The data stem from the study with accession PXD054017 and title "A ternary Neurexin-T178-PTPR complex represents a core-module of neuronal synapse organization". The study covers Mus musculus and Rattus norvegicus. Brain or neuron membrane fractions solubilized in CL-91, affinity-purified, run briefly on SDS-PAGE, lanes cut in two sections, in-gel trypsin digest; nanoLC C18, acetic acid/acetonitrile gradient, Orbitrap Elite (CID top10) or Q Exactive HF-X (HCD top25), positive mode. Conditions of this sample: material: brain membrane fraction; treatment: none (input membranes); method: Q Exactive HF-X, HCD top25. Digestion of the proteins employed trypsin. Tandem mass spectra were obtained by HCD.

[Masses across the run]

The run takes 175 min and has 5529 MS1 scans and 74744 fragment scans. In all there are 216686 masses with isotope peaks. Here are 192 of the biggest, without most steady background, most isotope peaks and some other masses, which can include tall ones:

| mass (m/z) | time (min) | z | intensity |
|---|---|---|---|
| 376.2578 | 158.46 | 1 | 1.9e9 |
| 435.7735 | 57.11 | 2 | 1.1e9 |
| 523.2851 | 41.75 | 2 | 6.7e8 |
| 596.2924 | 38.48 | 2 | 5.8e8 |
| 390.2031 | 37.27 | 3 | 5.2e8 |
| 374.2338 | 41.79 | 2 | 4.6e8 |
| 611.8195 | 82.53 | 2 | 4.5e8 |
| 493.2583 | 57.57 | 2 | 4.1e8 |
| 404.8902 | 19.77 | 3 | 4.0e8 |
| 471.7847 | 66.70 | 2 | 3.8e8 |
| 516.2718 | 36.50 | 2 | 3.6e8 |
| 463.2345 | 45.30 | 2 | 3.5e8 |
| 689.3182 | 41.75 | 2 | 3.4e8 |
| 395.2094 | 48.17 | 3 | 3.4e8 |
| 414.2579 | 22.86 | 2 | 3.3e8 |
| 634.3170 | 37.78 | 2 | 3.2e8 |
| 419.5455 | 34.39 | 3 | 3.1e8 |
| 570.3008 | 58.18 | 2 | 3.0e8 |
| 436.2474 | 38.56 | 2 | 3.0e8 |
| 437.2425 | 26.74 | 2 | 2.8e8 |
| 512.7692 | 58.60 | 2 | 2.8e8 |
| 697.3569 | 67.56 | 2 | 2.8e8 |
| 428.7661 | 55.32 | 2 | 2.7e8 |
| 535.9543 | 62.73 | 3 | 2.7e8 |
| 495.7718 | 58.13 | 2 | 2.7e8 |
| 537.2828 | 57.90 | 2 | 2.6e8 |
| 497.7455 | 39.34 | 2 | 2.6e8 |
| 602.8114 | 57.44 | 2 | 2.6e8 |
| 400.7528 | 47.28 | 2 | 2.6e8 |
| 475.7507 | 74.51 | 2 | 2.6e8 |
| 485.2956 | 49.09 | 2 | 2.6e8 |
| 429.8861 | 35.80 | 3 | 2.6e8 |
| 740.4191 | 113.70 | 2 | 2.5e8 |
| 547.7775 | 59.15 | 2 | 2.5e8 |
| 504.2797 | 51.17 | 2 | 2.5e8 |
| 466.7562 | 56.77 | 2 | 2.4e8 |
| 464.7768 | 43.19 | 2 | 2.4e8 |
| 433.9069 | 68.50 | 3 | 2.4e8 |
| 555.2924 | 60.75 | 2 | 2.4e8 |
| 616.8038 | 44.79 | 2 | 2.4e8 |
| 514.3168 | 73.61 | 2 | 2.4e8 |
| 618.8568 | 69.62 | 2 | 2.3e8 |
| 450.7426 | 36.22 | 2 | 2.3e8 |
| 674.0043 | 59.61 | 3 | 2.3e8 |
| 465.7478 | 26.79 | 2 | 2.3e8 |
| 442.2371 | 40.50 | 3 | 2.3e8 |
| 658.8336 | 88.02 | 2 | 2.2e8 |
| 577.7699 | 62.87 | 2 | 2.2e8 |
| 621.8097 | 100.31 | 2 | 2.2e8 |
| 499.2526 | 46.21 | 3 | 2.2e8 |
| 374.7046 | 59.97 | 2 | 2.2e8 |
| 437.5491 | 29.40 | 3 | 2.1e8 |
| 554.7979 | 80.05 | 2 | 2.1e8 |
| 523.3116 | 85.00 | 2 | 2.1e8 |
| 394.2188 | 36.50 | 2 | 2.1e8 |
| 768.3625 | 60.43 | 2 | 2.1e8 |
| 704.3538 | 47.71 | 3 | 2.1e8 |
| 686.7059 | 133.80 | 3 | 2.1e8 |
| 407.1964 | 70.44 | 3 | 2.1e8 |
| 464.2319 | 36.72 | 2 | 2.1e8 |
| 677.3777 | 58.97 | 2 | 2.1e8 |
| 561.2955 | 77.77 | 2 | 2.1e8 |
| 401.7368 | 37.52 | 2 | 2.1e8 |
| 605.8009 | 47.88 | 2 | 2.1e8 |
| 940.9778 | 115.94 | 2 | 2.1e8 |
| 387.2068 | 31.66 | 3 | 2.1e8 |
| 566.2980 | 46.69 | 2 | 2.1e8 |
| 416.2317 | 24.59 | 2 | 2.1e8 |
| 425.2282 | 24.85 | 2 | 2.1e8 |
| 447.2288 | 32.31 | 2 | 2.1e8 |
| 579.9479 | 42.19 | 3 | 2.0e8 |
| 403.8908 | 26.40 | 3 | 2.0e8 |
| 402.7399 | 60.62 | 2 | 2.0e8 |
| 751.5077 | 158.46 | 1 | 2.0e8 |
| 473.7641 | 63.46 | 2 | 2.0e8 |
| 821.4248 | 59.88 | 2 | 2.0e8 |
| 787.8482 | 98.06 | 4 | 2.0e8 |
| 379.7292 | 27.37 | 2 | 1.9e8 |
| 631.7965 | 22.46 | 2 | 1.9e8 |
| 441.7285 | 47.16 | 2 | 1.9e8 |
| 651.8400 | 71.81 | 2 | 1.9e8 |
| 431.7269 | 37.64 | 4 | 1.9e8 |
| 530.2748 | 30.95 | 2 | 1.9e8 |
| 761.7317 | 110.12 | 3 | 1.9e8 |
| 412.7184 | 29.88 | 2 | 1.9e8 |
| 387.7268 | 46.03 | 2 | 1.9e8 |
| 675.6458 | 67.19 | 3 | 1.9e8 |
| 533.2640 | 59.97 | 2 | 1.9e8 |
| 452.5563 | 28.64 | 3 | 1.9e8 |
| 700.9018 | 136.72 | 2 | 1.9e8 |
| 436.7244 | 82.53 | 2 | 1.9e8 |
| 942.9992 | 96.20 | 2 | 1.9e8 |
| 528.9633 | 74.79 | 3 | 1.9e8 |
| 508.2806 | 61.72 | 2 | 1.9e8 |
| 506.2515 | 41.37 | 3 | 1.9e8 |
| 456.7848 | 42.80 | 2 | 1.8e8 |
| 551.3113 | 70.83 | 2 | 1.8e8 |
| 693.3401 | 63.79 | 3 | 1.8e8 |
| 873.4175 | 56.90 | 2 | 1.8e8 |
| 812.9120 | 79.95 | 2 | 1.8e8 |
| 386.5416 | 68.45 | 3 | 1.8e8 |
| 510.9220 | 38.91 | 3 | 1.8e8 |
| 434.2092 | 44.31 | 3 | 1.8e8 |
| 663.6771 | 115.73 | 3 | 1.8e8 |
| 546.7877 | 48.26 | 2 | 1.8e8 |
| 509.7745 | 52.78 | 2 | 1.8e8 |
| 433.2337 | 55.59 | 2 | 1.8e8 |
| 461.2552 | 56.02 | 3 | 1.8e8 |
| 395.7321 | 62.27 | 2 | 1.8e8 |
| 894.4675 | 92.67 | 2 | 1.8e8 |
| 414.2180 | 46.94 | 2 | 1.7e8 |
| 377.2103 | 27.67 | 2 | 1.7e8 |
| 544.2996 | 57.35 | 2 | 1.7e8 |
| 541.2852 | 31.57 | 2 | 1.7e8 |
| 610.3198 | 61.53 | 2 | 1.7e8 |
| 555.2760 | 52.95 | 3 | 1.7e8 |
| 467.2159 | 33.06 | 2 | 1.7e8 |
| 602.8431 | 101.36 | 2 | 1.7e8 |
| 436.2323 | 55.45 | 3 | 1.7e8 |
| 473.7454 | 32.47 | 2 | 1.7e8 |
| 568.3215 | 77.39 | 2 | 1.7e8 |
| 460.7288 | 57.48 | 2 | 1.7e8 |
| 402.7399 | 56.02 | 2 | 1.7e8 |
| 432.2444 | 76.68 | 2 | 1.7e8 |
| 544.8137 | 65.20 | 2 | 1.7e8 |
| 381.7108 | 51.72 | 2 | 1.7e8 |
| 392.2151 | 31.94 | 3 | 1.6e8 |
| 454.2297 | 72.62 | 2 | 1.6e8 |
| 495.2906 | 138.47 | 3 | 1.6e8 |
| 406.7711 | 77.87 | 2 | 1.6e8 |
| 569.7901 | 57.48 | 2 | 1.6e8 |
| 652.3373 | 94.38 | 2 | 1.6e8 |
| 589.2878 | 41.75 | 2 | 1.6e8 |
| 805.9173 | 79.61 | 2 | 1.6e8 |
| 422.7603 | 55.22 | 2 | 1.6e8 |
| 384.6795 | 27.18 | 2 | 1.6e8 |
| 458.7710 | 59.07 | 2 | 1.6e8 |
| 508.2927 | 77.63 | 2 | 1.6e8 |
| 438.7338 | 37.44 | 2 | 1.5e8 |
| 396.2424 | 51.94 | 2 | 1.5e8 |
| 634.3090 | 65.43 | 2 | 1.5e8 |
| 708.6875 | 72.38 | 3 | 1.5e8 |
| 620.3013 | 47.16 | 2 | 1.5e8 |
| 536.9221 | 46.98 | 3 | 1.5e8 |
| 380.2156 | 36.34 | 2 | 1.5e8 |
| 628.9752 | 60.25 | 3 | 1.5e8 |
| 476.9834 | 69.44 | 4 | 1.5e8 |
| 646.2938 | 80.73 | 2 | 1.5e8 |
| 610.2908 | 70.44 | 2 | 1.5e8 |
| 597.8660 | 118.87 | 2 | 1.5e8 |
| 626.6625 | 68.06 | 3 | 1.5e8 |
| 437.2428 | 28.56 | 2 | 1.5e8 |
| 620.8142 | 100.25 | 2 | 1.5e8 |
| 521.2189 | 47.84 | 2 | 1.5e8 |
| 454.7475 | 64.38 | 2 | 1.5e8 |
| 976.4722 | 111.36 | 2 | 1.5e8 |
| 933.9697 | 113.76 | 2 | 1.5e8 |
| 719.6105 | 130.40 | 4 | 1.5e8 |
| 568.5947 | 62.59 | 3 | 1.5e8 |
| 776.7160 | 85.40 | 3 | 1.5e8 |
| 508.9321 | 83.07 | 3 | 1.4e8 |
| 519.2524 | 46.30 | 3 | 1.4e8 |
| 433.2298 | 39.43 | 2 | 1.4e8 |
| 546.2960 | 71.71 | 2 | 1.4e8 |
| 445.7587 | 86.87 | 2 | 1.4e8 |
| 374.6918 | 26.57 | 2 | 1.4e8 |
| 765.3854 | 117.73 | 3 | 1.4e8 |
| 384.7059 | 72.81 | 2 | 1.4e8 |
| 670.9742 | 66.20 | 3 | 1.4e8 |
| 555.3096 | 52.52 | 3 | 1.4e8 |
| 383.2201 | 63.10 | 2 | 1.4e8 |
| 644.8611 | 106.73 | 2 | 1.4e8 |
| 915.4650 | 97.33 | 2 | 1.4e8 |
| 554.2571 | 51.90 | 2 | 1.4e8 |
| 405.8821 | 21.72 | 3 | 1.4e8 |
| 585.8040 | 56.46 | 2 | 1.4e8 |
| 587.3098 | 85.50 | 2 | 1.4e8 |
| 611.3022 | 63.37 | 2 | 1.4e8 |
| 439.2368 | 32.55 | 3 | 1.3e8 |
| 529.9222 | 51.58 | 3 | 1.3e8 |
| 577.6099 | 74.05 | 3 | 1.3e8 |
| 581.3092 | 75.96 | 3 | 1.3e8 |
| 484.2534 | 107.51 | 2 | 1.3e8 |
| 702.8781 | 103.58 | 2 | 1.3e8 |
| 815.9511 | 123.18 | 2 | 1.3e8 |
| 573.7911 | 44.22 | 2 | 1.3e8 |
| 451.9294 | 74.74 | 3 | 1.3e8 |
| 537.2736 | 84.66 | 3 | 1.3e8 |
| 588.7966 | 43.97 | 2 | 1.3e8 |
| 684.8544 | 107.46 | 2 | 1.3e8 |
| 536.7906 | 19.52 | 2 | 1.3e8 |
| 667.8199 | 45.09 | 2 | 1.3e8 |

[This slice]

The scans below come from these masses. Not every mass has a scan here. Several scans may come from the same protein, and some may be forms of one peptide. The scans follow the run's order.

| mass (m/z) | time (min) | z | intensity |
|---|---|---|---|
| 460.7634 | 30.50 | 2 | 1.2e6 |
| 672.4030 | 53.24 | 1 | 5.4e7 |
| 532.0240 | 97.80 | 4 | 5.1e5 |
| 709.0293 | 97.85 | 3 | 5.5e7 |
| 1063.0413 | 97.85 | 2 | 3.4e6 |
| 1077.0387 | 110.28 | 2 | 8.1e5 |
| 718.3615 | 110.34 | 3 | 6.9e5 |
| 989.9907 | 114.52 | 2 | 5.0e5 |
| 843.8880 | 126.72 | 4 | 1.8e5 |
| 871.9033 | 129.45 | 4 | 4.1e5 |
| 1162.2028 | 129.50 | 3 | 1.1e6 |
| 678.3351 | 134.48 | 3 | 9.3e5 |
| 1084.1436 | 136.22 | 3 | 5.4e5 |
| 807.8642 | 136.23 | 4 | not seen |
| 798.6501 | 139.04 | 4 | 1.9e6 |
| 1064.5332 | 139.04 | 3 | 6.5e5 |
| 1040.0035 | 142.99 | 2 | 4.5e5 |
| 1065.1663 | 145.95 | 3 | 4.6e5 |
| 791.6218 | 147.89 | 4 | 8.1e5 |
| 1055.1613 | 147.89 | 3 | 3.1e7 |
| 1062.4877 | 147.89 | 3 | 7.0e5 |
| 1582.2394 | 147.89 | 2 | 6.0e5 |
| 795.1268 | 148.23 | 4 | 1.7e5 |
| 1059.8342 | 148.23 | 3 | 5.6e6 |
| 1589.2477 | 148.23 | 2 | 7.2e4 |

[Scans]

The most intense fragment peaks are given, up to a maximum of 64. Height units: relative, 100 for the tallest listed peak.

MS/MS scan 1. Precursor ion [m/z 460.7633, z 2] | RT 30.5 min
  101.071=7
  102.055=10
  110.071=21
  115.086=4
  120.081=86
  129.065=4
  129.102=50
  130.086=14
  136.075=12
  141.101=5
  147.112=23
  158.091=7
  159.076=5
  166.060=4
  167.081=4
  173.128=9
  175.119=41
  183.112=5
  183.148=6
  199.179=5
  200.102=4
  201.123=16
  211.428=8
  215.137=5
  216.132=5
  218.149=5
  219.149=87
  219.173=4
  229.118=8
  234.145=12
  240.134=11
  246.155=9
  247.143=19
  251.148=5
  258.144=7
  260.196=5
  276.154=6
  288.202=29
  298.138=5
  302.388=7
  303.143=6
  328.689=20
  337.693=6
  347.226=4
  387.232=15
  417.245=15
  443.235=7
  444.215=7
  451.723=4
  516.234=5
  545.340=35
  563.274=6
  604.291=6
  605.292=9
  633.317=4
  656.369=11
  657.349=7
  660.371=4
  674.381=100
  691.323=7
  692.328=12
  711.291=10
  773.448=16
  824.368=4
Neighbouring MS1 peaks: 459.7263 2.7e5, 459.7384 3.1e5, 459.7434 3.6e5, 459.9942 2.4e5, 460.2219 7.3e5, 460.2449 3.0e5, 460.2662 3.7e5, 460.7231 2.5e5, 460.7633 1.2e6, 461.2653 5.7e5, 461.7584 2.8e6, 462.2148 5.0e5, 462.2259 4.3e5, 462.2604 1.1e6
Top candidate: FVEKEIR
Reliability: 0.95
Source protein: V-type proton ATPase 116 kDa subunit a 1 (Atp6v0a1, Q9Z1G4)
Explained peaks: [(102.055, "Imm-E"), (120.081, "Imm-F"), (158.091, "y1-NH3"), (175.119, "y1"), (201.123, "internal VE-CO"), (219.149, "a2"), (229.118, "internal VE"), (240.134, "internal EK-H2O"), (247.143, "b2"), (258.144, "internal EK"), (288.202, "y2"), (328.689, "y5-H2O++"), (337.693, "y5++"), (387.232, "y6++"), (417.245, "y3"), (545.340, "y4"), (633.317, "b5"), (656.369, "y5-H2O"), (657.349, "y5-NH3"), (674.381, "y5"), (773.448, "y6")]

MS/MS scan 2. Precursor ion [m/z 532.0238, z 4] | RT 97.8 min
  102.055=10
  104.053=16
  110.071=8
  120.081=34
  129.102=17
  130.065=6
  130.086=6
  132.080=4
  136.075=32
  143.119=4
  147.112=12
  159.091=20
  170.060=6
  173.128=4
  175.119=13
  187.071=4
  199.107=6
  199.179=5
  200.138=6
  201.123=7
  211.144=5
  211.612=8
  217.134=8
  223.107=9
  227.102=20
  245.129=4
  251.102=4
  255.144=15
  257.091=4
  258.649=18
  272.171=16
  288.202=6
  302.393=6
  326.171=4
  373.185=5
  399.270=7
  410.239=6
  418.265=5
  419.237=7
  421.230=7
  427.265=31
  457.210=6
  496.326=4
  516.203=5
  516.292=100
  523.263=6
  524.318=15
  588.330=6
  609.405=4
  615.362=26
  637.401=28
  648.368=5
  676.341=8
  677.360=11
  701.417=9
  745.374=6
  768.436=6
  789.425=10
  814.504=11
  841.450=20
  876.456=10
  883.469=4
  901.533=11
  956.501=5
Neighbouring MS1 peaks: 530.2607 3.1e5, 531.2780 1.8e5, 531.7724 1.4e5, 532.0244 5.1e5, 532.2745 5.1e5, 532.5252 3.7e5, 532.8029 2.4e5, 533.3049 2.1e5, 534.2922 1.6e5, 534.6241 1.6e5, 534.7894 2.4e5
Top candidate: KANIPIMDTGENPEVPFPR
Reliability: 0.99
Source protein: V-type proton ATPase 116 kDa subunit a 1 (Atp6v0a1, Q9Z1G4)
Explained peaks: [(102.055, "Imm-E"), (104.053, "Imm-M"), (120.081, "Imm-F"), (175.119, "y1"), (187.071, "internal GE"), (199.107, "internal PE-CO"), (200.138, "b2"), (211.144, "internal IP"), (217.134, "internal IM-CO"), (227.102, "internal PE"), (245.129, "internal IM"), (255.144, "y2-NH3"), (258.649, "y4++"), (272.171, "y2"), (326.171, "internal PEV"), (399.270, "a4"), (410.239, "b4-NH3"), (419.237, "y3"), (421.230, "y7++"), (427.265, "b4"), (457.210, "internal PIMD"), (496.326, "a5"), (516.292, "y4"), (524.318, "b5"), (609.405, "a6"), (615.362, "y5"), (637.401, "b6"), (768.436, "b7"), (841.450, "y7"), (883.469, "b8")]

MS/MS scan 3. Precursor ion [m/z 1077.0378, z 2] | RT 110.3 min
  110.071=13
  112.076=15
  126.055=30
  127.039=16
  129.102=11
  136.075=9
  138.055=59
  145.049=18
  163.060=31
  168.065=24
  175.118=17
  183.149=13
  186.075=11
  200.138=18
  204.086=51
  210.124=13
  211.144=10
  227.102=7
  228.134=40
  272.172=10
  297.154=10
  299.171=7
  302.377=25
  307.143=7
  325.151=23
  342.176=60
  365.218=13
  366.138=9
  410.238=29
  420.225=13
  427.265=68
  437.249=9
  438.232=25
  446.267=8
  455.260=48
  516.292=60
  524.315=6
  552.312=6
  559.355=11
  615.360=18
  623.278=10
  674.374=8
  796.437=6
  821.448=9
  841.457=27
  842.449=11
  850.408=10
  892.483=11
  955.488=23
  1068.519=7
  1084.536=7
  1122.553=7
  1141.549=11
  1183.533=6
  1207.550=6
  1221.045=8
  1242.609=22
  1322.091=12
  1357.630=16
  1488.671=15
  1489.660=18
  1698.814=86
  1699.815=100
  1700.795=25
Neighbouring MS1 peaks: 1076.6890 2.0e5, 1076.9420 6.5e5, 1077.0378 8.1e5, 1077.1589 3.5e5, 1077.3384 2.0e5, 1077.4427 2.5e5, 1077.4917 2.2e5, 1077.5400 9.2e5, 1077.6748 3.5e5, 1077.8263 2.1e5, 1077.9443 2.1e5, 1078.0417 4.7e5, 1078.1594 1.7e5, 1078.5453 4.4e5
Relative to scan 2, the neutral mass is about 27.99 Da heavier. Shared peaks include that scan's y1, y2, y4, y5 and y7. Moved by the same mass: that scan's b2 to 228.134, b4 to 455.260, b5 to 552.312, b7 to 796.437.
Top candidate: K[+27.9949]ANIPIMDTGENPEVPFPR
Reliability: 0.85
Source protein: V-type proton ATPase 116 kDa subunit a 1 (Atp6v0a1, Q9Z1G4)
Explained peaks: [(129.102, "a1"), (175.118, "y1"), (183.149, "internal IP-CO"), (200.138, "a2"), (210.124, "b2-H2O"), (211.144, "internal IP"), (227.102, "internal PE"), (228.134, "b2"), (272.172, "y2"), (299.171, "internal ANI"), (325.151, "b3-NH3"), (342.176, "b3"), (427.265, "a4"), (437.249, "b4-H2O"), (438.232, "b4-NH3"), (455.260, "b4"), (516.292, "y4"), (524.315, "a5"), (552.312, "b5"), (615.360, "y5"), (796.437, "b7"), (841.457, "y7"), (842.449, "y7 isotope"), (1068.519, "precursor-NH3++"), (1084.536, "y9"), (1242.609, "y11"), (1357.630, "y12"), (1488.671, "y13"), (1489.660, "y13 isotope"), (1698.814, "y15"), (1699.815, "y15 isotope"), (1700.795, "y15 2nd isotope")]

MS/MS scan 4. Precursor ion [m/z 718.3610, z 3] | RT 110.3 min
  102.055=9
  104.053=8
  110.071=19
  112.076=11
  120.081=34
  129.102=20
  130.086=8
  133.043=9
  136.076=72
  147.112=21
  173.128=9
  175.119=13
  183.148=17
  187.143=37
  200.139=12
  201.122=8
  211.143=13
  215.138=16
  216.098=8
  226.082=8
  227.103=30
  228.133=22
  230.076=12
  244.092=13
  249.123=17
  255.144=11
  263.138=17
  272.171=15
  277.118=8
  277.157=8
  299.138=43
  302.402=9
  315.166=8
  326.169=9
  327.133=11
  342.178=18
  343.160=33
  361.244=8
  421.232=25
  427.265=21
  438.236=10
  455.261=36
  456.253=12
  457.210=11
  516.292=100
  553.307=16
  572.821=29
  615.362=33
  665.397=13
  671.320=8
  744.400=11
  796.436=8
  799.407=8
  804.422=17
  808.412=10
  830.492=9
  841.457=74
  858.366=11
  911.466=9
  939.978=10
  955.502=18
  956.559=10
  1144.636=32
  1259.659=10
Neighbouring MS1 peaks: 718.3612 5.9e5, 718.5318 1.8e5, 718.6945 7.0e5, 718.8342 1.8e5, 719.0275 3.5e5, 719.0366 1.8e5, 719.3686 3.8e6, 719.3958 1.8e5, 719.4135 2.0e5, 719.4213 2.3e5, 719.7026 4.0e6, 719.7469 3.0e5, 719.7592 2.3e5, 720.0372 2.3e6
The same neutral mass as scan 3, at another charge and at about the same time. Shared peaks include scan 3's b3, b4, b7, y1, y2, y4, y5 and y7.
Top candidate: K[+27.9949]ANIPIMDTGENPEVPFPR
Reliability: 0.50
Other candidates: [+27.9949]-KANIPIMDTGENPEVPFPR [0.20]
Localization is not certain.
Source protein: V-type proton ATPase 116 kDa subunit a 1 (Atp6v0a1, Q9Z1G4), if the peptide is right
Explained peaks (top candidate): [(102.055, "Imm-E"), (104.053, "Imm-M"), (120.081, "Imm-F"), (129.102, "a1"), (175.119, "y1"), (183.148, "internal IP-CO"), (200.139, "a2"), (211.143, "internal IP"), (216.098, "internal EN-CO"), (226.082, "internal EN-H2O"), (227.103, "internal PE"), (228.133, "b2"), (244.092, "internal EN"), (255.144, "y2-NH3"), (272.171, "y2"), (326.169, "internal PEV"), (342.178, "b3"), (421.232, "y7++"), (427.265, "a4"), (438.236, "b4-NH3"), (455.261, "b4"), (457.210, "internal PIMD"), (516.292, "y4"), (615.362, "y5"), (665.397, "b6"), (744.400, "y6"), (796.436, "b7"), (841.457, "y7"), (911.466, "b8"), (955.502, "y8")]

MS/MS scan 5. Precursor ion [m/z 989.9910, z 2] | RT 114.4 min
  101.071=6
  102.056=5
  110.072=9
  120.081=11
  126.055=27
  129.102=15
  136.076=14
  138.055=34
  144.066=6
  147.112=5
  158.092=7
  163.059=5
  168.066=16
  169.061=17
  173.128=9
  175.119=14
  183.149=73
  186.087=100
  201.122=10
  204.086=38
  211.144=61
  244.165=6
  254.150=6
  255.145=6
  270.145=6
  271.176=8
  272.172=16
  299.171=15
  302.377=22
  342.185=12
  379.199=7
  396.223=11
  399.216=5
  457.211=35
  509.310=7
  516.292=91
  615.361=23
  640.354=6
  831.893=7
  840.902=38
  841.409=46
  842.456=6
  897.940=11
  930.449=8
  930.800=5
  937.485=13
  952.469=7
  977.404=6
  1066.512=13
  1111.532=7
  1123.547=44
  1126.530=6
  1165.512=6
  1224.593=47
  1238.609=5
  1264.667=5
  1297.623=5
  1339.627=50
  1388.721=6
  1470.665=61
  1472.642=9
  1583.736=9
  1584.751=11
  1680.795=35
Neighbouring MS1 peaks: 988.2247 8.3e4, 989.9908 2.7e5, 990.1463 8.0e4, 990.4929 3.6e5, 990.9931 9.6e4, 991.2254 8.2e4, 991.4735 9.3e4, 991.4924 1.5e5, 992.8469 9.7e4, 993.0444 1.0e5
Against scan 2, the neutral mass is about 146.10 Da lighter. The peaks in common include that scan's y1, y2, y4 and y5.
Top candidate: ANIPIMDTGENPE[-18.0106]VPFPR
Reliability: 0.85
Source protein: V-type proton ATPase 116 kDa subunit a 1 (Atp6v0a1, Q9Z1G4)
Explained peaks: [(102.056, "Imm-E"), (120.081, "Imm-F"), (158.092, "a2"), (169.061, "b2-NH3"), (175.119, "y1"), (183.149, "internal IP-CO"), (186.087, "b2"), (211.144, "internal IP"), (255.145, "y2-NH3"), (271.176, "a3"), (272.172, "y2"), (299.171, "b3"), (342.185, "internal PIM"), (379.199, "b4-NH3"), (396.223, "b4"), (457.211, "internal PIMD"), (509.310, "b5"), (516.292, "y4"), (615.361, "y5"), (640.354, "b6"), (831.893, "y15-H2O++"), (840.902, "y15++"), (841.409, "y15++ isotope"), (937.485, "y8"), (1066.512, "y9"), (1123.547, "y10"), (1224.593, "y11"), (1339.627, "y12"), (1470.665, "y13"), (1583.736, "y14"), (1584.751, "y14 isotope"), (1680.795, "y15")]

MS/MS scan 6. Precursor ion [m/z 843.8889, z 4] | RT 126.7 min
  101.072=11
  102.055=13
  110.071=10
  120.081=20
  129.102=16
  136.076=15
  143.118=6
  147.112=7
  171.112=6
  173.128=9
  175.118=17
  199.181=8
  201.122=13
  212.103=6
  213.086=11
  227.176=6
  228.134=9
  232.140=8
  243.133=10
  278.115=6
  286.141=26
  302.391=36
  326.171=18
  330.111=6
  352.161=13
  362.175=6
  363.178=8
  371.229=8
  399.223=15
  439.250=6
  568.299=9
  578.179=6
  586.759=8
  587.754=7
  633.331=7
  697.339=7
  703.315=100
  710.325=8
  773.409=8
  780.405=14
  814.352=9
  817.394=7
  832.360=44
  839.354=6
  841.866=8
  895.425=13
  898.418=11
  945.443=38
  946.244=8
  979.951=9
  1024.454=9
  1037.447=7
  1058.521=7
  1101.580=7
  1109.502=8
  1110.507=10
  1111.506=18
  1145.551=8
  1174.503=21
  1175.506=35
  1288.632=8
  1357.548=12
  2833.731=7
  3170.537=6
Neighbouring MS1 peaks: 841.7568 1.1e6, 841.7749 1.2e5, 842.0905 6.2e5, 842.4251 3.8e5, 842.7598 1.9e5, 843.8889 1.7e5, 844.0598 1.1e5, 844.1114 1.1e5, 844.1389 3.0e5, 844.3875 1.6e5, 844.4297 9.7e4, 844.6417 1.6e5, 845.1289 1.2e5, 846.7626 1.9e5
Top candidate: KTQQFFDEM[+15.9949]ADPDLLEESSSLLEPNEMGR
Reliability: 0.99
Source protein: a variant or close relative of V-type proton ATPase 116 kDa subunit a 1 (Atp6v0a1, Q9Z1G4)
Explained peaks: [(101.072, "Imm-Q"), (102.055, "Imm-E"), (120.081, "Imm-F"), (173.128, "internal SL-CO"), (175.118, "y1"), (199.181, "internal LL-CO"), (201.122, "internal SL"), (212.103, "internal PN"), (213.086, "internal DP"), (227.176, "internal LL"), (232.140, "y2"), (243.133, "internal LE"), (326.171, "internal PDL"), (352.161, "y6++"), (363.178, "y3"), (439.250, "internal PDLL"), (568.299, "internal PDLLE"), (633.331, "b5"), (697.339, "internal PDLLEE"), (703.315, "y6"), (780.405, "b6"), (814.352, "y7-H2O"), (832.360, "y7"), (841.866, "b14++"), (895.425, "b7"), (898.418, "b15++"), (945.443, "y8"), (1024.454, "b8"), (1058.521, "y9"), (1145.551, "y10"), (1357.548, "b11")]

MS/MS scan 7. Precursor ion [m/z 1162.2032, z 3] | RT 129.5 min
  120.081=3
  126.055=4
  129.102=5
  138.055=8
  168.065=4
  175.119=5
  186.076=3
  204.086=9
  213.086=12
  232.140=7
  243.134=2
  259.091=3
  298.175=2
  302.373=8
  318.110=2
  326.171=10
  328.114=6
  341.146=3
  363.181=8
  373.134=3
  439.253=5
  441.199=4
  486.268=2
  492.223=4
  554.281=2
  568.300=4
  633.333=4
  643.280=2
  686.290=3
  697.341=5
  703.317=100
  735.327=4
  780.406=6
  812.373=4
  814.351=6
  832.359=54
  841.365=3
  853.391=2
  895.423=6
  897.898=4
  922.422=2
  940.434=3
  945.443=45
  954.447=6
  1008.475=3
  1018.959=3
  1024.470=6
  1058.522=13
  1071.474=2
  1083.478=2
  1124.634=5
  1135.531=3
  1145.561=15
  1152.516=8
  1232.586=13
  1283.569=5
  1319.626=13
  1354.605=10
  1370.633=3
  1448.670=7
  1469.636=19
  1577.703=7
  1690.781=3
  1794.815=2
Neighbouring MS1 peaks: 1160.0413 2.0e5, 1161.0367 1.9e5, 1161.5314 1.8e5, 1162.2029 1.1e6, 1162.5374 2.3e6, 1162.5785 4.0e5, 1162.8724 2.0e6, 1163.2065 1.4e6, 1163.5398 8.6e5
Top candidate: KTQQFFDEQMADPDLLEESSSLLEPNEMGR
Reliability: 0.99
Source protein: a variant or close relative of V-type proton ATPase 116 kDa subunit a 1 (Atp6v0a1, Q9Z1G4)
Explained peaks: [(120.081, "Imm-F"), (175.119, "y1"), (213.086, "internal DP"), (232.140, "y2"), (243.134, "internal LE"), (259.091, "internal EE"), (318.110, "internal MAD"), (326.171, "internal PDL"), (328.114, "internal DPD"), (341.146, "internal EPN"), (363.181, "y3"), (373.134, "internal DEQ"), (439.253, "internal PDLL"), (441.199, "internal DPDL"), (486.268, "b4"), (492.223, "y4"), (568.300, "internal PDLLE"), (633.333, "b5"), (686.290, "y6-NH3"), (697.341, "internal PDLLEE"), (703.317, "y6"), (735.327, "b12++"), (780.406, "b6"), (814.351, "y7-H2O"), (832.359, "y7"), (841.365, "b14++"), (895.423, "b7"), (897.898, "b15++"), (945.443, "y8"), (954.447, "b16++"), (1008.475, "y18++"), (1018.959, "b17++"), (1024.470, "b8"), (1058.522, "y9"), (1083.478, "b18++"), (1145.561, "y10"), (1152.516, "b9"), (1232.586, "y11"), (1283.569, "b10"), (1319.626, "y12"), (1354.605, "b11"), (1448.670, "y13"), (1469.636, "b12"), (1577.703, "y14"), (1690.781, "y15"), (1794.815, "b15")]

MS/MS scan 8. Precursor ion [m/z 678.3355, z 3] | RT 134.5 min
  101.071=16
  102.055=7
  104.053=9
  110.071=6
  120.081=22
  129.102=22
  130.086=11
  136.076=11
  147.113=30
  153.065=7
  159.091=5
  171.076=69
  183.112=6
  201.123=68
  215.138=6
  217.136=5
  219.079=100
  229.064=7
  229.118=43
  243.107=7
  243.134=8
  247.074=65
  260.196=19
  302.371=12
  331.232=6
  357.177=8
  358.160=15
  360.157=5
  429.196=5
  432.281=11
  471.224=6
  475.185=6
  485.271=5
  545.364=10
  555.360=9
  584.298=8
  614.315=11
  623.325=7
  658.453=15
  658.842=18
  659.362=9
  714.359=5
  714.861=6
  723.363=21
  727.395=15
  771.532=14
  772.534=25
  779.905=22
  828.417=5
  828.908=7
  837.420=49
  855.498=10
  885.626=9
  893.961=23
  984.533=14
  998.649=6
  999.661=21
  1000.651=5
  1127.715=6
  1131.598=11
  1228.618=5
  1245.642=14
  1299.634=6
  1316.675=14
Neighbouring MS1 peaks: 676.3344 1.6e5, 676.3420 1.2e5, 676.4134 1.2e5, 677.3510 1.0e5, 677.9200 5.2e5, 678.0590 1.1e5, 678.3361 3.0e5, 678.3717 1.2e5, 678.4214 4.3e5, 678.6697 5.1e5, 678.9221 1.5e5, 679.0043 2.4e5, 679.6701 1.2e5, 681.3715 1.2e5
Top candidate: DMIDLEANFEKIENE[-18.0106]LK
Reliability: 0.75
Other candidates: DMIDLEANFEKIE[-18.0106]NELK [0.10]
Localization is not certain.
Source protein: V-type proton ATPase 116 kDa subunit a 1 (Atp6v0a1, Q9Z1G4)
Explained peaks (top candidate): [(102.055, "Imm-E"), (104.053, "Imm-M"), (120.081, "Imm-F"), (129.102, "y1-H2O"), (130.086, "y1-NH3"), (147.113, "y1"), (201.123, "internal ID-CO"), (215.138, "internal LE-CO"), (219.079, "a2"), (229.064, "b2-H2O"), (229.118, "internal ID"), (243.134, "internal LE"), (247.074, "b2"), (260.196, "y2"), (357.177, "internal IEN"), (358.160, "internal DLE"), (360.157, "b3"), (429.196, "internal DLEA"), (475.185, "b4"), (485.271, "y4"), (614.315, "y5"), (623.325, "y10++"), (658.842, "y11++"), (714.359, "y12-H2O++"), (714.861, "y12-H2O++ isotope"), (723.363, "y12++"), (727.395, "y6"), (779.905, "y13++"), (828.417, "y14-H2O++"), (828.908, "y14-NH3++"), (837.420, "y14++"), (855.498, "y7"), (893.961, "y15++"), (984.533, "y8"), (1131.598, "y9"), (1228.618, "y10-NH3"), (1245.642, "y10"), (1316.675, "y11")]

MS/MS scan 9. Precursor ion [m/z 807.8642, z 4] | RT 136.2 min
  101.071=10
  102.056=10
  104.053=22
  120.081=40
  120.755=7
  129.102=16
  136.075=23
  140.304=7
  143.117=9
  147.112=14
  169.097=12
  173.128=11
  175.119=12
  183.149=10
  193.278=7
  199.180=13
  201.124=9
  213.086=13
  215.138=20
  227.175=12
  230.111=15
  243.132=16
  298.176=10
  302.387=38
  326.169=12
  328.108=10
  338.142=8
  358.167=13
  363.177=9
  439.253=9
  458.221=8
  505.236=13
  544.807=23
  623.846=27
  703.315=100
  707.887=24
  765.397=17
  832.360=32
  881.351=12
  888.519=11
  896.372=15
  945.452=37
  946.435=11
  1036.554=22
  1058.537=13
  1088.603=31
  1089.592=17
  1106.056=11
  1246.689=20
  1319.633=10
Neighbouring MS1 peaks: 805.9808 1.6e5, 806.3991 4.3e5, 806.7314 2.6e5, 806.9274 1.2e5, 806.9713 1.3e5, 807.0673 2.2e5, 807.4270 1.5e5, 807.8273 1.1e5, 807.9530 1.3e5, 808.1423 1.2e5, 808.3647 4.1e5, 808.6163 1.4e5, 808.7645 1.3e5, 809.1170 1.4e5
Relative to scan 6, this peptide measures about 144.10 Da lighter. Recurring here: that scan's y1, y3, y6, y7, y8 and y9.
Top candidate: TQQFFDEMADPDLLEESSSLLEPNEMGR
Reliability: 0.90
Source protein: a variant or close relative of V-type proton ATPase 116 kDa subunit a 1 (Atp6v0a1, Q9Z1G4)
Explained peaks: [(101.071, "Imm-Q"), (102.056, "Imm-E"), (104.053, "Imm-M"), (120.081, "Imm-F"), (175.119, "y1"), (213.086, "b2-NH3"), (230.111, "b2"), (326.169, "internal PDL"), (328.108, "internal DPD"), (358.167, "b3"), (363.177, "y3"), (439.253, "internal PDLL"), (505.236, "b4"), (703.315, "y6"), (832.360, "y7"), (896.372, "b7"), (945.452, "y8"), (1058.537, "y9"), (1319.633, "y12")]

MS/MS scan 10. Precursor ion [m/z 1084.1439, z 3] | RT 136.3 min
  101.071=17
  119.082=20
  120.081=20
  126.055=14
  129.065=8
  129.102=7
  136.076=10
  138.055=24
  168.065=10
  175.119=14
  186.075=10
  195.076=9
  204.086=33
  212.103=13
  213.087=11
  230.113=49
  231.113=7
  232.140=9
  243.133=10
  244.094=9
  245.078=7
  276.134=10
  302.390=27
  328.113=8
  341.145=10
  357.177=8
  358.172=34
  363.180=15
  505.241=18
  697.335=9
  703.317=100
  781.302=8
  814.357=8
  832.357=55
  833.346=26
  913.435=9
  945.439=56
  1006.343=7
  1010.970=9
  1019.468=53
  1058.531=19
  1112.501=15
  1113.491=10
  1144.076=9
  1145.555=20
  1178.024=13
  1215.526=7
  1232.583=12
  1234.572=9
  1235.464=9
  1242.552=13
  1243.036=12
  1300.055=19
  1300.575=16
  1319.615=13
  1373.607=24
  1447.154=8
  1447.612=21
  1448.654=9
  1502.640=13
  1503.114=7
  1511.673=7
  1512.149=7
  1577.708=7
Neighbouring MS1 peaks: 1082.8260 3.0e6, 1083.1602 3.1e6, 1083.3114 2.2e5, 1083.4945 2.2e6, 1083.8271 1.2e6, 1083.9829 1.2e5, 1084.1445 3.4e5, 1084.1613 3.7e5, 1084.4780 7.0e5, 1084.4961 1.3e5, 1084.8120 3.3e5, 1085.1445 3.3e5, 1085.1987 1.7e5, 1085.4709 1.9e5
Against scan 9, this peptide measures about 21.98 Da heavier. Recurring here: scan 9's b4, y1, y3, y6, y7, y8, y9 and y12.
Top candidate: TQQFFDEMADPDLLEESSSLLEPNEMGR with a sodium ion in place of a proton (+21.982 Da) (unlocalised)
Reliability: 0.90
Source protein: a variant or close relative of V-type proton ATPase 116 kDa subunit a 1 (Atp6v0a1, Q9Z1G4)
Explained peaks: [(101.071, "Imm-Q"), (120.081, "Imm-F"), (175.119, "y1"), (212.103, "b2-H2O"), (213.087, "b2-NH3"), (230.113, "b2"), (231.113, "b2 isotope"), (232.140, "y2"), (243.133, "internal LE"), (244.094, "internal NE"), (245.078, "internal DE"), (276.134, "internal QF"), (341.145, "b3-NH3"), (358.172, "b3"), (363.180, "y3"), (505.241, "b4"), (703.317, "y6"), (814.357, "y7-H2O"), (832.357, "y7"), (833.346, "y7 isotope"), (945.439, "y8"), (1010.970, "y18-NH3++"), (1019.468, "y18++"), (1058.531, "y9"), (1112.501, "y20++"), (1145.555, "y10"), (1178.024, "y21++"), (1232.583, "y11"), (1242.552, "y22++"), (1243.036, "y22++ isotope"), (1300.055, "y23++"), (1300.575, "y23++ isotope"), (1319.615, "y12"), (1373.607, "y24++"), (1447.154, "y25++"), (1448.654, "y13"), (1502.640, "y26-NH3++"), (1577.708, "y14")]

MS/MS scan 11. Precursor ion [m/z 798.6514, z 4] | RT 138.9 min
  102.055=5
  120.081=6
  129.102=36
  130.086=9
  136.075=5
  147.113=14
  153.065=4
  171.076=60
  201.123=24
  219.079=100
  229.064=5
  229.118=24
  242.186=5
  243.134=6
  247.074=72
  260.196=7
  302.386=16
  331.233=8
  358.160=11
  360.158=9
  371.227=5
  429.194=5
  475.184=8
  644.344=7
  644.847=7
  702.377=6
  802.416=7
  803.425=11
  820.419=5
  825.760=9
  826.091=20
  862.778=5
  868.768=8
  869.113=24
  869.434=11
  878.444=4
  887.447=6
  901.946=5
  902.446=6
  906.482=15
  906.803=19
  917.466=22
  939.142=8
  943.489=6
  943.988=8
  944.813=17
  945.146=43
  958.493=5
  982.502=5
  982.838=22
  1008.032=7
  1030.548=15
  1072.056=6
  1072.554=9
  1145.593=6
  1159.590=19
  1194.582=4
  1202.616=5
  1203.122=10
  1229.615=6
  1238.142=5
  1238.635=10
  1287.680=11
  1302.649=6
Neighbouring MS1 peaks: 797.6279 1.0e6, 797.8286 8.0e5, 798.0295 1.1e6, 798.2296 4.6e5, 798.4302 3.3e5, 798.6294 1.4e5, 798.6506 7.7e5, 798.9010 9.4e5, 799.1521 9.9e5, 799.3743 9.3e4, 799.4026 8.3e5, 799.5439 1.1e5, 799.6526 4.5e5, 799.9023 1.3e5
Top candidate: DMIDLEANFEKIENELKEINTNQEALK
Reliability: 0.99
Source protein: V-type proton ATPase 116 kDa subunit a 1 (Atp6v0a1, Q9Z1G4)
Explained peaks: [(102.055, "Imm-E"), (120.081, "Imm-F"), (129.102, "y1-H2O"), (130.086, "y1-NH3"), (147.113, "y1"), (201.123, "internal ID-CO"), (219.079, "a2"), (229.064, "b2-H2O"), (229.118, "internal ID"), (242.186, "y2-H2O"), (243.134, "internal LE"), (247.074, "b2"), (260.196, "y2"), (331.233, "y3"), (358.160, "internal DLE"), (360.158, "b3"), (371.227, "internal EKI"), (429.194, "internal DLEA"), (475.184, "b4"), (644.344, "y11++"), (644.847, "y11++ isotope"), (702.377, "y6"), (803.425, "y7"), (825.760, "y21+++"), (826.091, "y21+++ isotope"), (878.444, "y15-NH3++"), (917.466, "y8"), (943.489, "y16++"), (943.988, "y16++ isotope"), (944.813, "y24+++"), (945.146, "y24+++ isotope"), (982.502, "y25+++"), (1030.548, "y9"), (1072.056, "y18++"), (1072.554, "y18++ isotope"), (1145.593, "y19++"), (1159.590, "y10"), (1202.616, "y20++"), (1203.122, "y20++ isotope"), (1229.615, "y21-NH3++"), (1238.142, "y21++"), (1238.635, "y21++ isotope"), (1287.680, "y11")]

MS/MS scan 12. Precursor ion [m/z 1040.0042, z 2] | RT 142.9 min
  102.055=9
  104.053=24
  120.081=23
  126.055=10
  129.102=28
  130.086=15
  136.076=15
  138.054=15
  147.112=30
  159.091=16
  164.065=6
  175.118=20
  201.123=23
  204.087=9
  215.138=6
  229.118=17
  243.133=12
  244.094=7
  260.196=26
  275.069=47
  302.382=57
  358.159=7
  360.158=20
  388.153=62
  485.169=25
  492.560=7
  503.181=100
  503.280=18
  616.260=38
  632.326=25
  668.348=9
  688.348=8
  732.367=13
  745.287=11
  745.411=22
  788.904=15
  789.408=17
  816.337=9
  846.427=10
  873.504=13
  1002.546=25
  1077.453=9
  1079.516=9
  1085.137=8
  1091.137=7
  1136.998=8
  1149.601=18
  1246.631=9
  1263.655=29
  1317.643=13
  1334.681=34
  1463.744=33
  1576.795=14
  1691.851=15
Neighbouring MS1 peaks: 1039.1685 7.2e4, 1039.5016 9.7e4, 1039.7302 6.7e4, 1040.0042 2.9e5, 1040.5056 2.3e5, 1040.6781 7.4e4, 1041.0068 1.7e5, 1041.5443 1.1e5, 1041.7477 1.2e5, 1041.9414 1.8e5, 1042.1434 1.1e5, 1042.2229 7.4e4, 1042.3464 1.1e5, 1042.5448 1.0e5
Top candidate: [+27.9949]-DMIDLEANFEKIENELK
Reliability: 0.90
Source protein: V-type proton ATPase 116 kDa subunit a 1 (Atp6v0a1, Q9Z1G4)
Explained peaks: [(102.055, "Imm-E"), (104.053, "Imm-M"), (120.081, "Imm-F"), (129.102, "y1-H2O"), (130.086, "y1-NH3"), (147.112, "y1"), (201.123, "internal ID-CO"), (215.138, "internal LE-CO"), (229.118, "internal ID"), (243.133, "internal LE"), (244.094, "internal EN"), (260.196, "y2"), (275.069, "b2"), (358.159, "internal DLE"), (360.158, "a3"), (388.153, "b3"), (485.169, "b4-H2O"), (503.181, "b4"), (503.280, "y4"), (616.260, "b5"), (632.326, "y5"), (732.367, "y12++"), (745.411, "y6"), (788.904, "y13++"), (789.408, "y13++ isotope"), (816.337, "b7"), (846.427, "y14++"), (873.504, "y7"), (1002.546, "y8"), (1077.453, "b9"), (1149.601, "y9"), (1246.631, "y10-NH3"), (1263.655, "y10"), (1317.643, "y11-NH3"), (1334.681, "y11"), (1463.744, "y12"), (1576.795, "y13"), (1691.851, "y14")]

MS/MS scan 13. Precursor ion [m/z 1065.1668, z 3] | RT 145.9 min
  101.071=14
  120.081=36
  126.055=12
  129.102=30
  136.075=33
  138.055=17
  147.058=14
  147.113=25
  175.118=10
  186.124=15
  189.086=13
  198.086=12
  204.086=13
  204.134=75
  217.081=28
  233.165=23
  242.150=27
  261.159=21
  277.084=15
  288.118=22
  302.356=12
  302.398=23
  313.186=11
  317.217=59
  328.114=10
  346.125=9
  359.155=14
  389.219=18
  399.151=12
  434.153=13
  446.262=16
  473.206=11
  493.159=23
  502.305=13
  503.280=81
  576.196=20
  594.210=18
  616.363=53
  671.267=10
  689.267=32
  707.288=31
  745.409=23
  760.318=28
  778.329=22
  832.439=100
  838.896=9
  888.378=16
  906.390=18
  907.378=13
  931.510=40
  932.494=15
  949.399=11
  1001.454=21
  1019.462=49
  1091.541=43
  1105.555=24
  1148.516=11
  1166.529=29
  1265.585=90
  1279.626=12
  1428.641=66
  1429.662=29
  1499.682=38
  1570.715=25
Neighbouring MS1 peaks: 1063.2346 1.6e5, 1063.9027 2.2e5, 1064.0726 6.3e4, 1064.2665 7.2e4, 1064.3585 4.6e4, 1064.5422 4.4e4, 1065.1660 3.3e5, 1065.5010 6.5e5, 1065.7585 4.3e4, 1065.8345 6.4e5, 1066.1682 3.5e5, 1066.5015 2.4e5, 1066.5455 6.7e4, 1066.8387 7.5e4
Top candidate: SEEM[+15.9949]TLAQLFLQSEAAYC[+71.0371]C[+57.0215]VSELGELGK
Reliability: 0.90
Source protein: V-type proton ATPase 116 kDa subunit a 1 (Atp6v0a1, Q9Z1G4)
Explained peaks: [(101.071, "Imm-Q"), (120.081, "Imm-F"), (129.102, "y1-H2O"), (136.075, "Imm-Y"), (147.113, "y1"), (186.124, "y2-H2O"), (189.086, "a2"), (204.134, "y2"), (217.081, "b2"), (233.165, "internal LF-CO"), (242.150, "internal QL"), (261.159, "internal LF"), (277.084, "internal EM[+15.9949]"), (288.118, "internal SEA"), (313.186, "internal LAQ"), (317.217, "y3"), (328.114, "b3-H2O"), (346.125, "b3"), (359.155, "internal SEAA"), (389.219, "internal QLF"), (434.153, "internal C[+71.0371]C[+57.0215]V"), (446.262, "y4"), (493.159, "b4"), (502.305, "internal QLFL"), (503.280, "y5"), (576.196, "b5-H2O"), (594.210, "b5"), (616.363, "y6"), (707.288, "b6"), (745.409, "y7"), (760.318, "b7-H2O"), (778.329, "b7"), (832.439, "y8"), (888.378, "b8-H2O"), (906.390, "b8"), (907.378, "b8 isotope"), (931.510, "y9"), (1001.454, "b9-H2O"), (1019.462, "b9"), (1091.541, "y10"), (1148.516, "b10-H2O"), (1166.529, "b10"), (1265.585, "y11"), (1279.626, "b11"), (1428.641, "y12"), (1429.662, "y12 isotope"), (1499.682, "y13"), (1570.715, "y14")]

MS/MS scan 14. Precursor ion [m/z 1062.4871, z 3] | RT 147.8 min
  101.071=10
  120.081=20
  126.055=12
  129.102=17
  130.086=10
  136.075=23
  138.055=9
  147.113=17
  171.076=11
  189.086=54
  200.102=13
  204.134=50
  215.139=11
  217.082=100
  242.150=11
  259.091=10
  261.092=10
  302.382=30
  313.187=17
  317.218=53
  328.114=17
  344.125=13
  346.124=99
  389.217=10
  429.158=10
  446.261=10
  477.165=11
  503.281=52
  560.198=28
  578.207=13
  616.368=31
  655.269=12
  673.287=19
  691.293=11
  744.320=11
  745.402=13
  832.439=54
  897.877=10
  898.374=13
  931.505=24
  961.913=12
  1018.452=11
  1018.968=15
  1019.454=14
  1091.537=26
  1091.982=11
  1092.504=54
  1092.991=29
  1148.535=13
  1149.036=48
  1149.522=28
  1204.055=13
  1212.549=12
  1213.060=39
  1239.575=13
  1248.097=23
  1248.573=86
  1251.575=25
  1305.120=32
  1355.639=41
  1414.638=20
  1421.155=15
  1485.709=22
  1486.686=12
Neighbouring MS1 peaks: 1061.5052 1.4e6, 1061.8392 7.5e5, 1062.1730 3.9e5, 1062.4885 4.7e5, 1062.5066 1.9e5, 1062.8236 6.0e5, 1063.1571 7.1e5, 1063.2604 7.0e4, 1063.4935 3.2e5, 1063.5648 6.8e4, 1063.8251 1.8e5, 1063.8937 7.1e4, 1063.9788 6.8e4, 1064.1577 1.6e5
Compared with scan 13, this peptide measures about 8.04 Da lighter. Shared peaks include scan 13's y3, y4, y5, y6, y7, y8, y9 and y10.
Top candidate: SEEMTLAQLFLQSEAAYC[+57.0215]C[+57.0215]VSELGELGK with a sodium ion in place of a proton (+21.982 Da) (unlocalised)
Reliability: 0.90
Source protein: V-type proton ATPase 116 kDa subunit a 1 (Atp6v0a1, Q9Z1G4)
Explained peaks: [(101.071, "Imm-Q"), (120.081, "Imm-F"), (129.102, "y1-H2O"), (130.086, "y1-NH3"), (136.075, "Imm-Y"), (147.113, "y1"), (189.086, "a2"), (200.102, "internal AQ"), (204.134, "y2"), (215.139, "internal TL"), (217.082, "b2"), (242.150, "internal QL"), (259.091, "internal EE"), (261.092, "internal EM"), (313.187, "internal LAQ"), (317.218, "y3"), (328.114, "b3-H2O"), (346.124, "b3"), (389.217, "internal QLF"), (446.261, "y4"), (477.165, "b4"), (503.281, "y5"), (560.198, "b5-H2O"), (578.207, "b5"), (616.368, "y6"), (673.287, "b6-H2O"), (691.293, "b6"), (744.320, "b7-H2O"), (745.402, "y7"), (832.439, "y8"), (897.877, "y16++"), (898.374, "y16++ isotope"), (931.505, "y9"), (961.913, "y17++"), (1018.452, "y18++"), (1018.968, "y18++ isotope"), (1019.454, "y18++ 2nd isotope"), (1091.537, "y10"), (1091.982, "y19++"), (1148.535, "y20++"), (1204.055, "y21-NH3++"), (1212.549, "y21++"), (1239.575, "y22-NH3++"), (1248.097, "y22++"), (1251.575, "y11"), (1414.638, "y12")]

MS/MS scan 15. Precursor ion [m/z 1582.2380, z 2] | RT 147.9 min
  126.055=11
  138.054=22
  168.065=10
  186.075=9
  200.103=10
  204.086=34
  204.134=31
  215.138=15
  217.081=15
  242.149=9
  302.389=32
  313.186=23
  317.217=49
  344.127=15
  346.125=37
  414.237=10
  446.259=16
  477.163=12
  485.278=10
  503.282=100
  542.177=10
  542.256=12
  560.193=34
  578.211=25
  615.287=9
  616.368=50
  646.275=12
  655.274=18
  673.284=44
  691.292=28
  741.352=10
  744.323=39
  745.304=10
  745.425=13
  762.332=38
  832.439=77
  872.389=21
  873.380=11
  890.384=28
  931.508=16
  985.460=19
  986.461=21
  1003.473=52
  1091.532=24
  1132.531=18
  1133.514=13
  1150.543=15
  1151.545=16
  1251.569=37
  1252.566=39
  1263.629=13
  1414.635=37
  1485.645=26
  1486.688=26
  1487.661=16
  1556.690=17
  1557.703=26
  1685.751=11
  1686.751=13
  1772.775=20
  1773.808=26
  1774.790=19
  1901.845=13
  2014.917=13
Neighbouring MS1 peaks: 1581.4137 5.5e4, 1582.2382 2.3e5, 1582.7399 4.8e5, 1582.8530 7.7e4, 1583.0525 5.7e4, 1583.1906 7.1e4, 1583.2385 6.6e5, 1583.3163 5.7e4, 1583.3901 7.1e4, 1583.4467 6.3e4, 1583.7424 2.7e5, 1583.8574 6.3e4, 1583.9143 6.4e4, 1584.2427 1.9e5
Against scan 14, this peptide measures about 21.98 Da lighter. The peaks in common include scan 14's y4, y5, y6, y8, y9, y10, y11 and y12.
Top candidate: SEEMTLAQLFLQSEAAYC[+57.0215]C[+57.0215]VSELGELGK
Reliability: 0.99
Source protein: V-type proton ATPase 116 kDa subunit a 1 (Atp6v0a1, Q9Z1G4)
Explained peaks: [(200.103, "internal AQ"), (204.134, "y2"), (215.138, "internal TL"), (217.081, "b2"), (242.149, "internal QL"), (313.186, "internal LAQ"), (317.217, "y3"), (346.125, "b3"), (414.237, "internal TLAQ"), (446.259, "y4"), (477.163, "b4"), (503.282, "y5"), (578.211, "b5"), (616.368, "y6"), (673.284, "b6-H2O"), (691.292, "b6"), (744.323, "b7-H2O"), (762.332, "b7"), (832.439, "y8"), (872.389, "b8-H2O"), (873.380, "b8-H2O isotope"), (890.384, "b8"), (931.508, "y9"), (985.460, "b9-H2O"), (986.461, "b9-H2O isotope"), (1003.473, "b9"), (1091.532, "y10"), (1132.531, "b10-H2O"), (1133.514, "b10-NH3"), (1150.543, "b10"), (1151.545, "b10 isotope"), (1251.569, "y11"), (1252.566, "y11 isotope"), (1263.629, "b11"), (1414.635, "y12"), (1556.690, "y14"), (1557.703, "y14 isotope"), (1685.751, "y15"), (1686.751, "y15 isotope"), (1772.775, "y16"), (1773.808, "y16 isotope"), (1774.790, "y16 2nd isotope")]

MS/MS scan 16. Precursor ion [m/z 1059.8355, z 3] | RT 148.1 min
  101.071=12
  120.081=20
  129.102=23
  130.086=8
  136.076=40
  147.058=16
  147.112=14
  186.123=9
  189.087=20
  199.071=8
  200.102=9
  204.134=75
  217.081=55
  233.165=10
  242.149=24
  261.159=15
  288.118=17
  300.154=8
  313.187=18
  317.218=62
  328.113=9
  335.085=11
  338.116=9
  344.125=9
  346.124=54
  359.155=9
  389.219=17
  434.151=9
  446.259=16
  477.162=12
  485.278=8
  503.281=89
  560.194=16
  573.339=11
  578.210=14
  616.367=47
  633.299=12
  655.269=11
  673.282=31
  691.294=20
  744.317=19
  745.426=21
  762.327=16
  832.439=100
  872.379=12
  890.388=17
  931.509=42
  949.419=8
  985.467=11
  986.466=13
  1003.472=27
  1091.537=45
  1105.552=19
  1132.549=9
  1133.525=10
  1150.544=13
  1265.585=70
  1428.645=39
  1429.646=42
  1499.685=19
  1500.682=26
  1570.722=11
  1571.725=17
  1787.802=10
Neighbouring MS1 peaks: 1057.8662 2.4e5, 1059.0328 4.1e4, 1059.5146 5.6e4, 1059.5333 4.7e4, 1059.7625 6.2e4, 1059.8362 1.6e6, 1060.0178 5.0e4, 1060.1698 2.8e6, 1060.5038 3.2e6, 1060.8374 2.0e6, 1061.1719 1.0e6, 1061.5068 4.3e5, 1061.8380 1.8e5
Against scan 15, the neutral mass is about 14.02 Da heavier. Recurring here: that scan's y2, y3, y4, y5, y6, y8, y9 and y10. Shifted by that mass: scan 15's y11 to 1265.585, y12 to 1428.645, y14 to 1570.722.
Top candidate: SEEMTLAQLFLQSEAAYC[+71.0371]C[+57.0215]VSELGELGK
Reliability: 0.90
Source protein: V-type proton ATPase 116 kDa subunit a 1 (Atp6v0a1, Q9Z1G4)
Explained peaks: [(101.071, "Imm-Q"), (120.081, "Imm-F"), (129.102, "y1-H2O"), (130.086, "y1-NH3"), (136.076, "Imm-Y"), (147.112, "y1"), (186.123, "y2-H2O"), (189.087, "a2"), (199.071, "b2-H2O"), (200.102, "internal AQ"), (204.134, "y2"), (217.081, "b2"), (233.165, "internal LF-CO"), (242.149, "internal QL"), (261.159, "internal LF"), (288.118, "internal SEA"), (300.154, "internal ELG"), (313.187, "internal LAQ"), (317.218, "y3"), (328.113, "b3-H2O"), (335.085, "internal C[+71.0371]C[+57.0215]"), (338.116, "internal YC[+71.0371]"), (346.124, "b3"), (359.155, "internal SEAA"), (389.219, "internal QLF"), (434.151, "internal C[+71.0371]C[+57.0215]V"), (446.259, "y4"), (477.162, "b4"), (503.281, "y5"), (578.210, "b5"), (616.367, "y6"), (633.299, "y11++"), (673.282, "b6-H2O"), (691.294, "b6"), (744.317, "b7-H2O"), (762.327, "b7"), (832.439, "y8"), (872.379, "b8-H2O"), (890.388, "b8"), (931.509, "y9"), (949.419, "y17-NH3++"), (985.467, "b9-H2O"), (986.466, "b9-H2O isotope"), (1003.472, "b9"), (1091.537, "y10"), (1133.525, "b10-NH3"), (1150.544, "b10"), (1265.585, "y11"), (1428.645, "y12"), (1429.646, "y12 isotope"), (1499.685, "y13"), (1500.682, "y13 isotope"), (1570.722, "y14"), (1571.725, "y14 isotope")]

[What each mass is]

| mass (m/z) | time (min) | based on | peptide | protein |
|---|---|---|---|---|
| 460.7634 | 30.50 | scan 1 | FVEKEIR | Atp6v0a1 |
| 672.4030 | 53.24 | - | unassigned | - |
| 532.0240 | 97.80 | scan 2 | KANIPIMDTGENPEVPFPR | Atp6v0a1 |
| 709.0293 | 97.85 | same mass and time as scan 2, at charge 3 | KANIPIMDTGENPEVPFPR | Atp6v0a1 |
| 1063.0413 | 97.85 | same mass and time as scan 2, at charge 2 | KANIPIMDTGENPEVPFPR | Atp6v0a1 |
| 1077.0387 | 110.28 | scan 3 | K[+27.9949]ANIPIMDTGENPEVPFPR | Atp6v0a1 |
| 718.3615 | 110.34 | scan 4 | K[+27.9949]ANIPIMDTGENPEVPFPR (uncertain) | Atp6v0a1, if the peptide is right |
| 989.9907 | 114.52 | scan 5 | ANIPIMDTGENPE[-18.0106]VPFPR | Atp6v0a1 |
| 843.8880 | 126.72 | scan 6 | KTQQFFDEM[+15.9949]ADPDLLEESSSLLEPNEMGR | a variant or close relative of Atp6v0a1 |
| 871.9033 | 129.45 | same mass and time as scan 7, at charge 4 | KTQQFFDEQMADPDLLEESSSLLEPNEMGR | a variant or close relative of Atp6v0a1 |
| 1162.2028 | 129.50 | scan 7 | KTQQFFDEQMADPDLLEESSSLLEPNEMGR | a variant or close relative of Atp6v0a1 |
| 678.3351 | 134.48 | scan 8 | DMIDLEANFEKIENE[-18.0106]LK (site uncertain) | Atp6v0a1 |
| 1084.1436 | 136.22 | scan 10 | TQQFFDEMADPDLLEESSSLLEPNEMGR with a sodium ion in place of a proton (+21.982 Da); the site is not settled | a variant or close relative of Atp6v0a1 |
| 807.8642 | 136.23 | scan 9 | TQQFFDEMADPDLLEESSSLLEPNEMGR | a variant or close relative of Atp6v0a1 |
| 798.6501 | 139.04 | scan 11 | DMIDLEANFEKIENELKEINTNQEALK | Atp6v0a1 |
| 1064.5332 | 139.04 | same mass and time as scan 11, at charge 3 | DMIDLEANFEKIENELKEINTNQEALK | Atp6v0a1 |
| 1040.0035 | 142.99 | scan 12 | [+27.9949]-DMIDLEANFEKIENELK | Atp6v0a1 |
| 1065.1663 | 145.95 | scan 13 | SEEM[+15.9949]TLAQLFLQSEAAYC[+71.0371]C[+57.0215]VSELGELGK | Atp6v0a1 |
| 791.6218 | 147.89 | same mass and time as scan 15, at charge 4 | SEEMTLAQLFLQSEAAYC[+57.0215]C[+57.0215]VSELGELGK | Atp6v0a1 |
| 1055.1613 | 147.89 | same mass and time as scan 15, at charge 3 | SEEMTLAQLFLQSEAAYC[+57.0215]C[+57.0215]VSELGELGK | Atp6v0a1 |
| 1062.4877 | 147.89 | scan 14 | SEEMTLAQLFLQSEAAYC[+57.0215]C[+57.0215]VSELGELGK plus a sodium ion in place of a proton (+21.982 Da), site not determined | Atp6v0a1 |
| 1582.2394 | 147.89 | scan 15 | SEEMTLAQLFLQSEAAYC[+57.0215]C[+57.0215]VSELGELGK | Atp6v0a1 |
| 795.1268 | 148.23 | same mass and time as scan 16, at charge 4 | SEEMTLAQLFLQSEAAYC[+71.0371]C[+57.0215]VSELGELGK | Atp6v0a1 |
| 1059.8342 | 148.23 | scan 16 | SEEMTLAQLFLQSEAAYC[+71.0371]C[+57.0215]VSELGELGK | Atp6v0a1 |
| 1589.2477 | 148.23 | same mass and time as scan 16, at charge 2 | SEEMTLAQLFLQSEAAYC[+71.0371]C[+57.0215]VSELGELGK | Atp6v0a1 |

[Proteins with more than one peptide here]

- Scans 1, 2, 3, 5, 6, 7, 8, 9, 10, 11, 12, 13, 14, 15 and 16: 9 peptides of V-type proton ATPase 116 kDa subunit a 1 (Atp6v0a1, Q9Z1G4) or of its close relatives. Scan 4 may belong here too.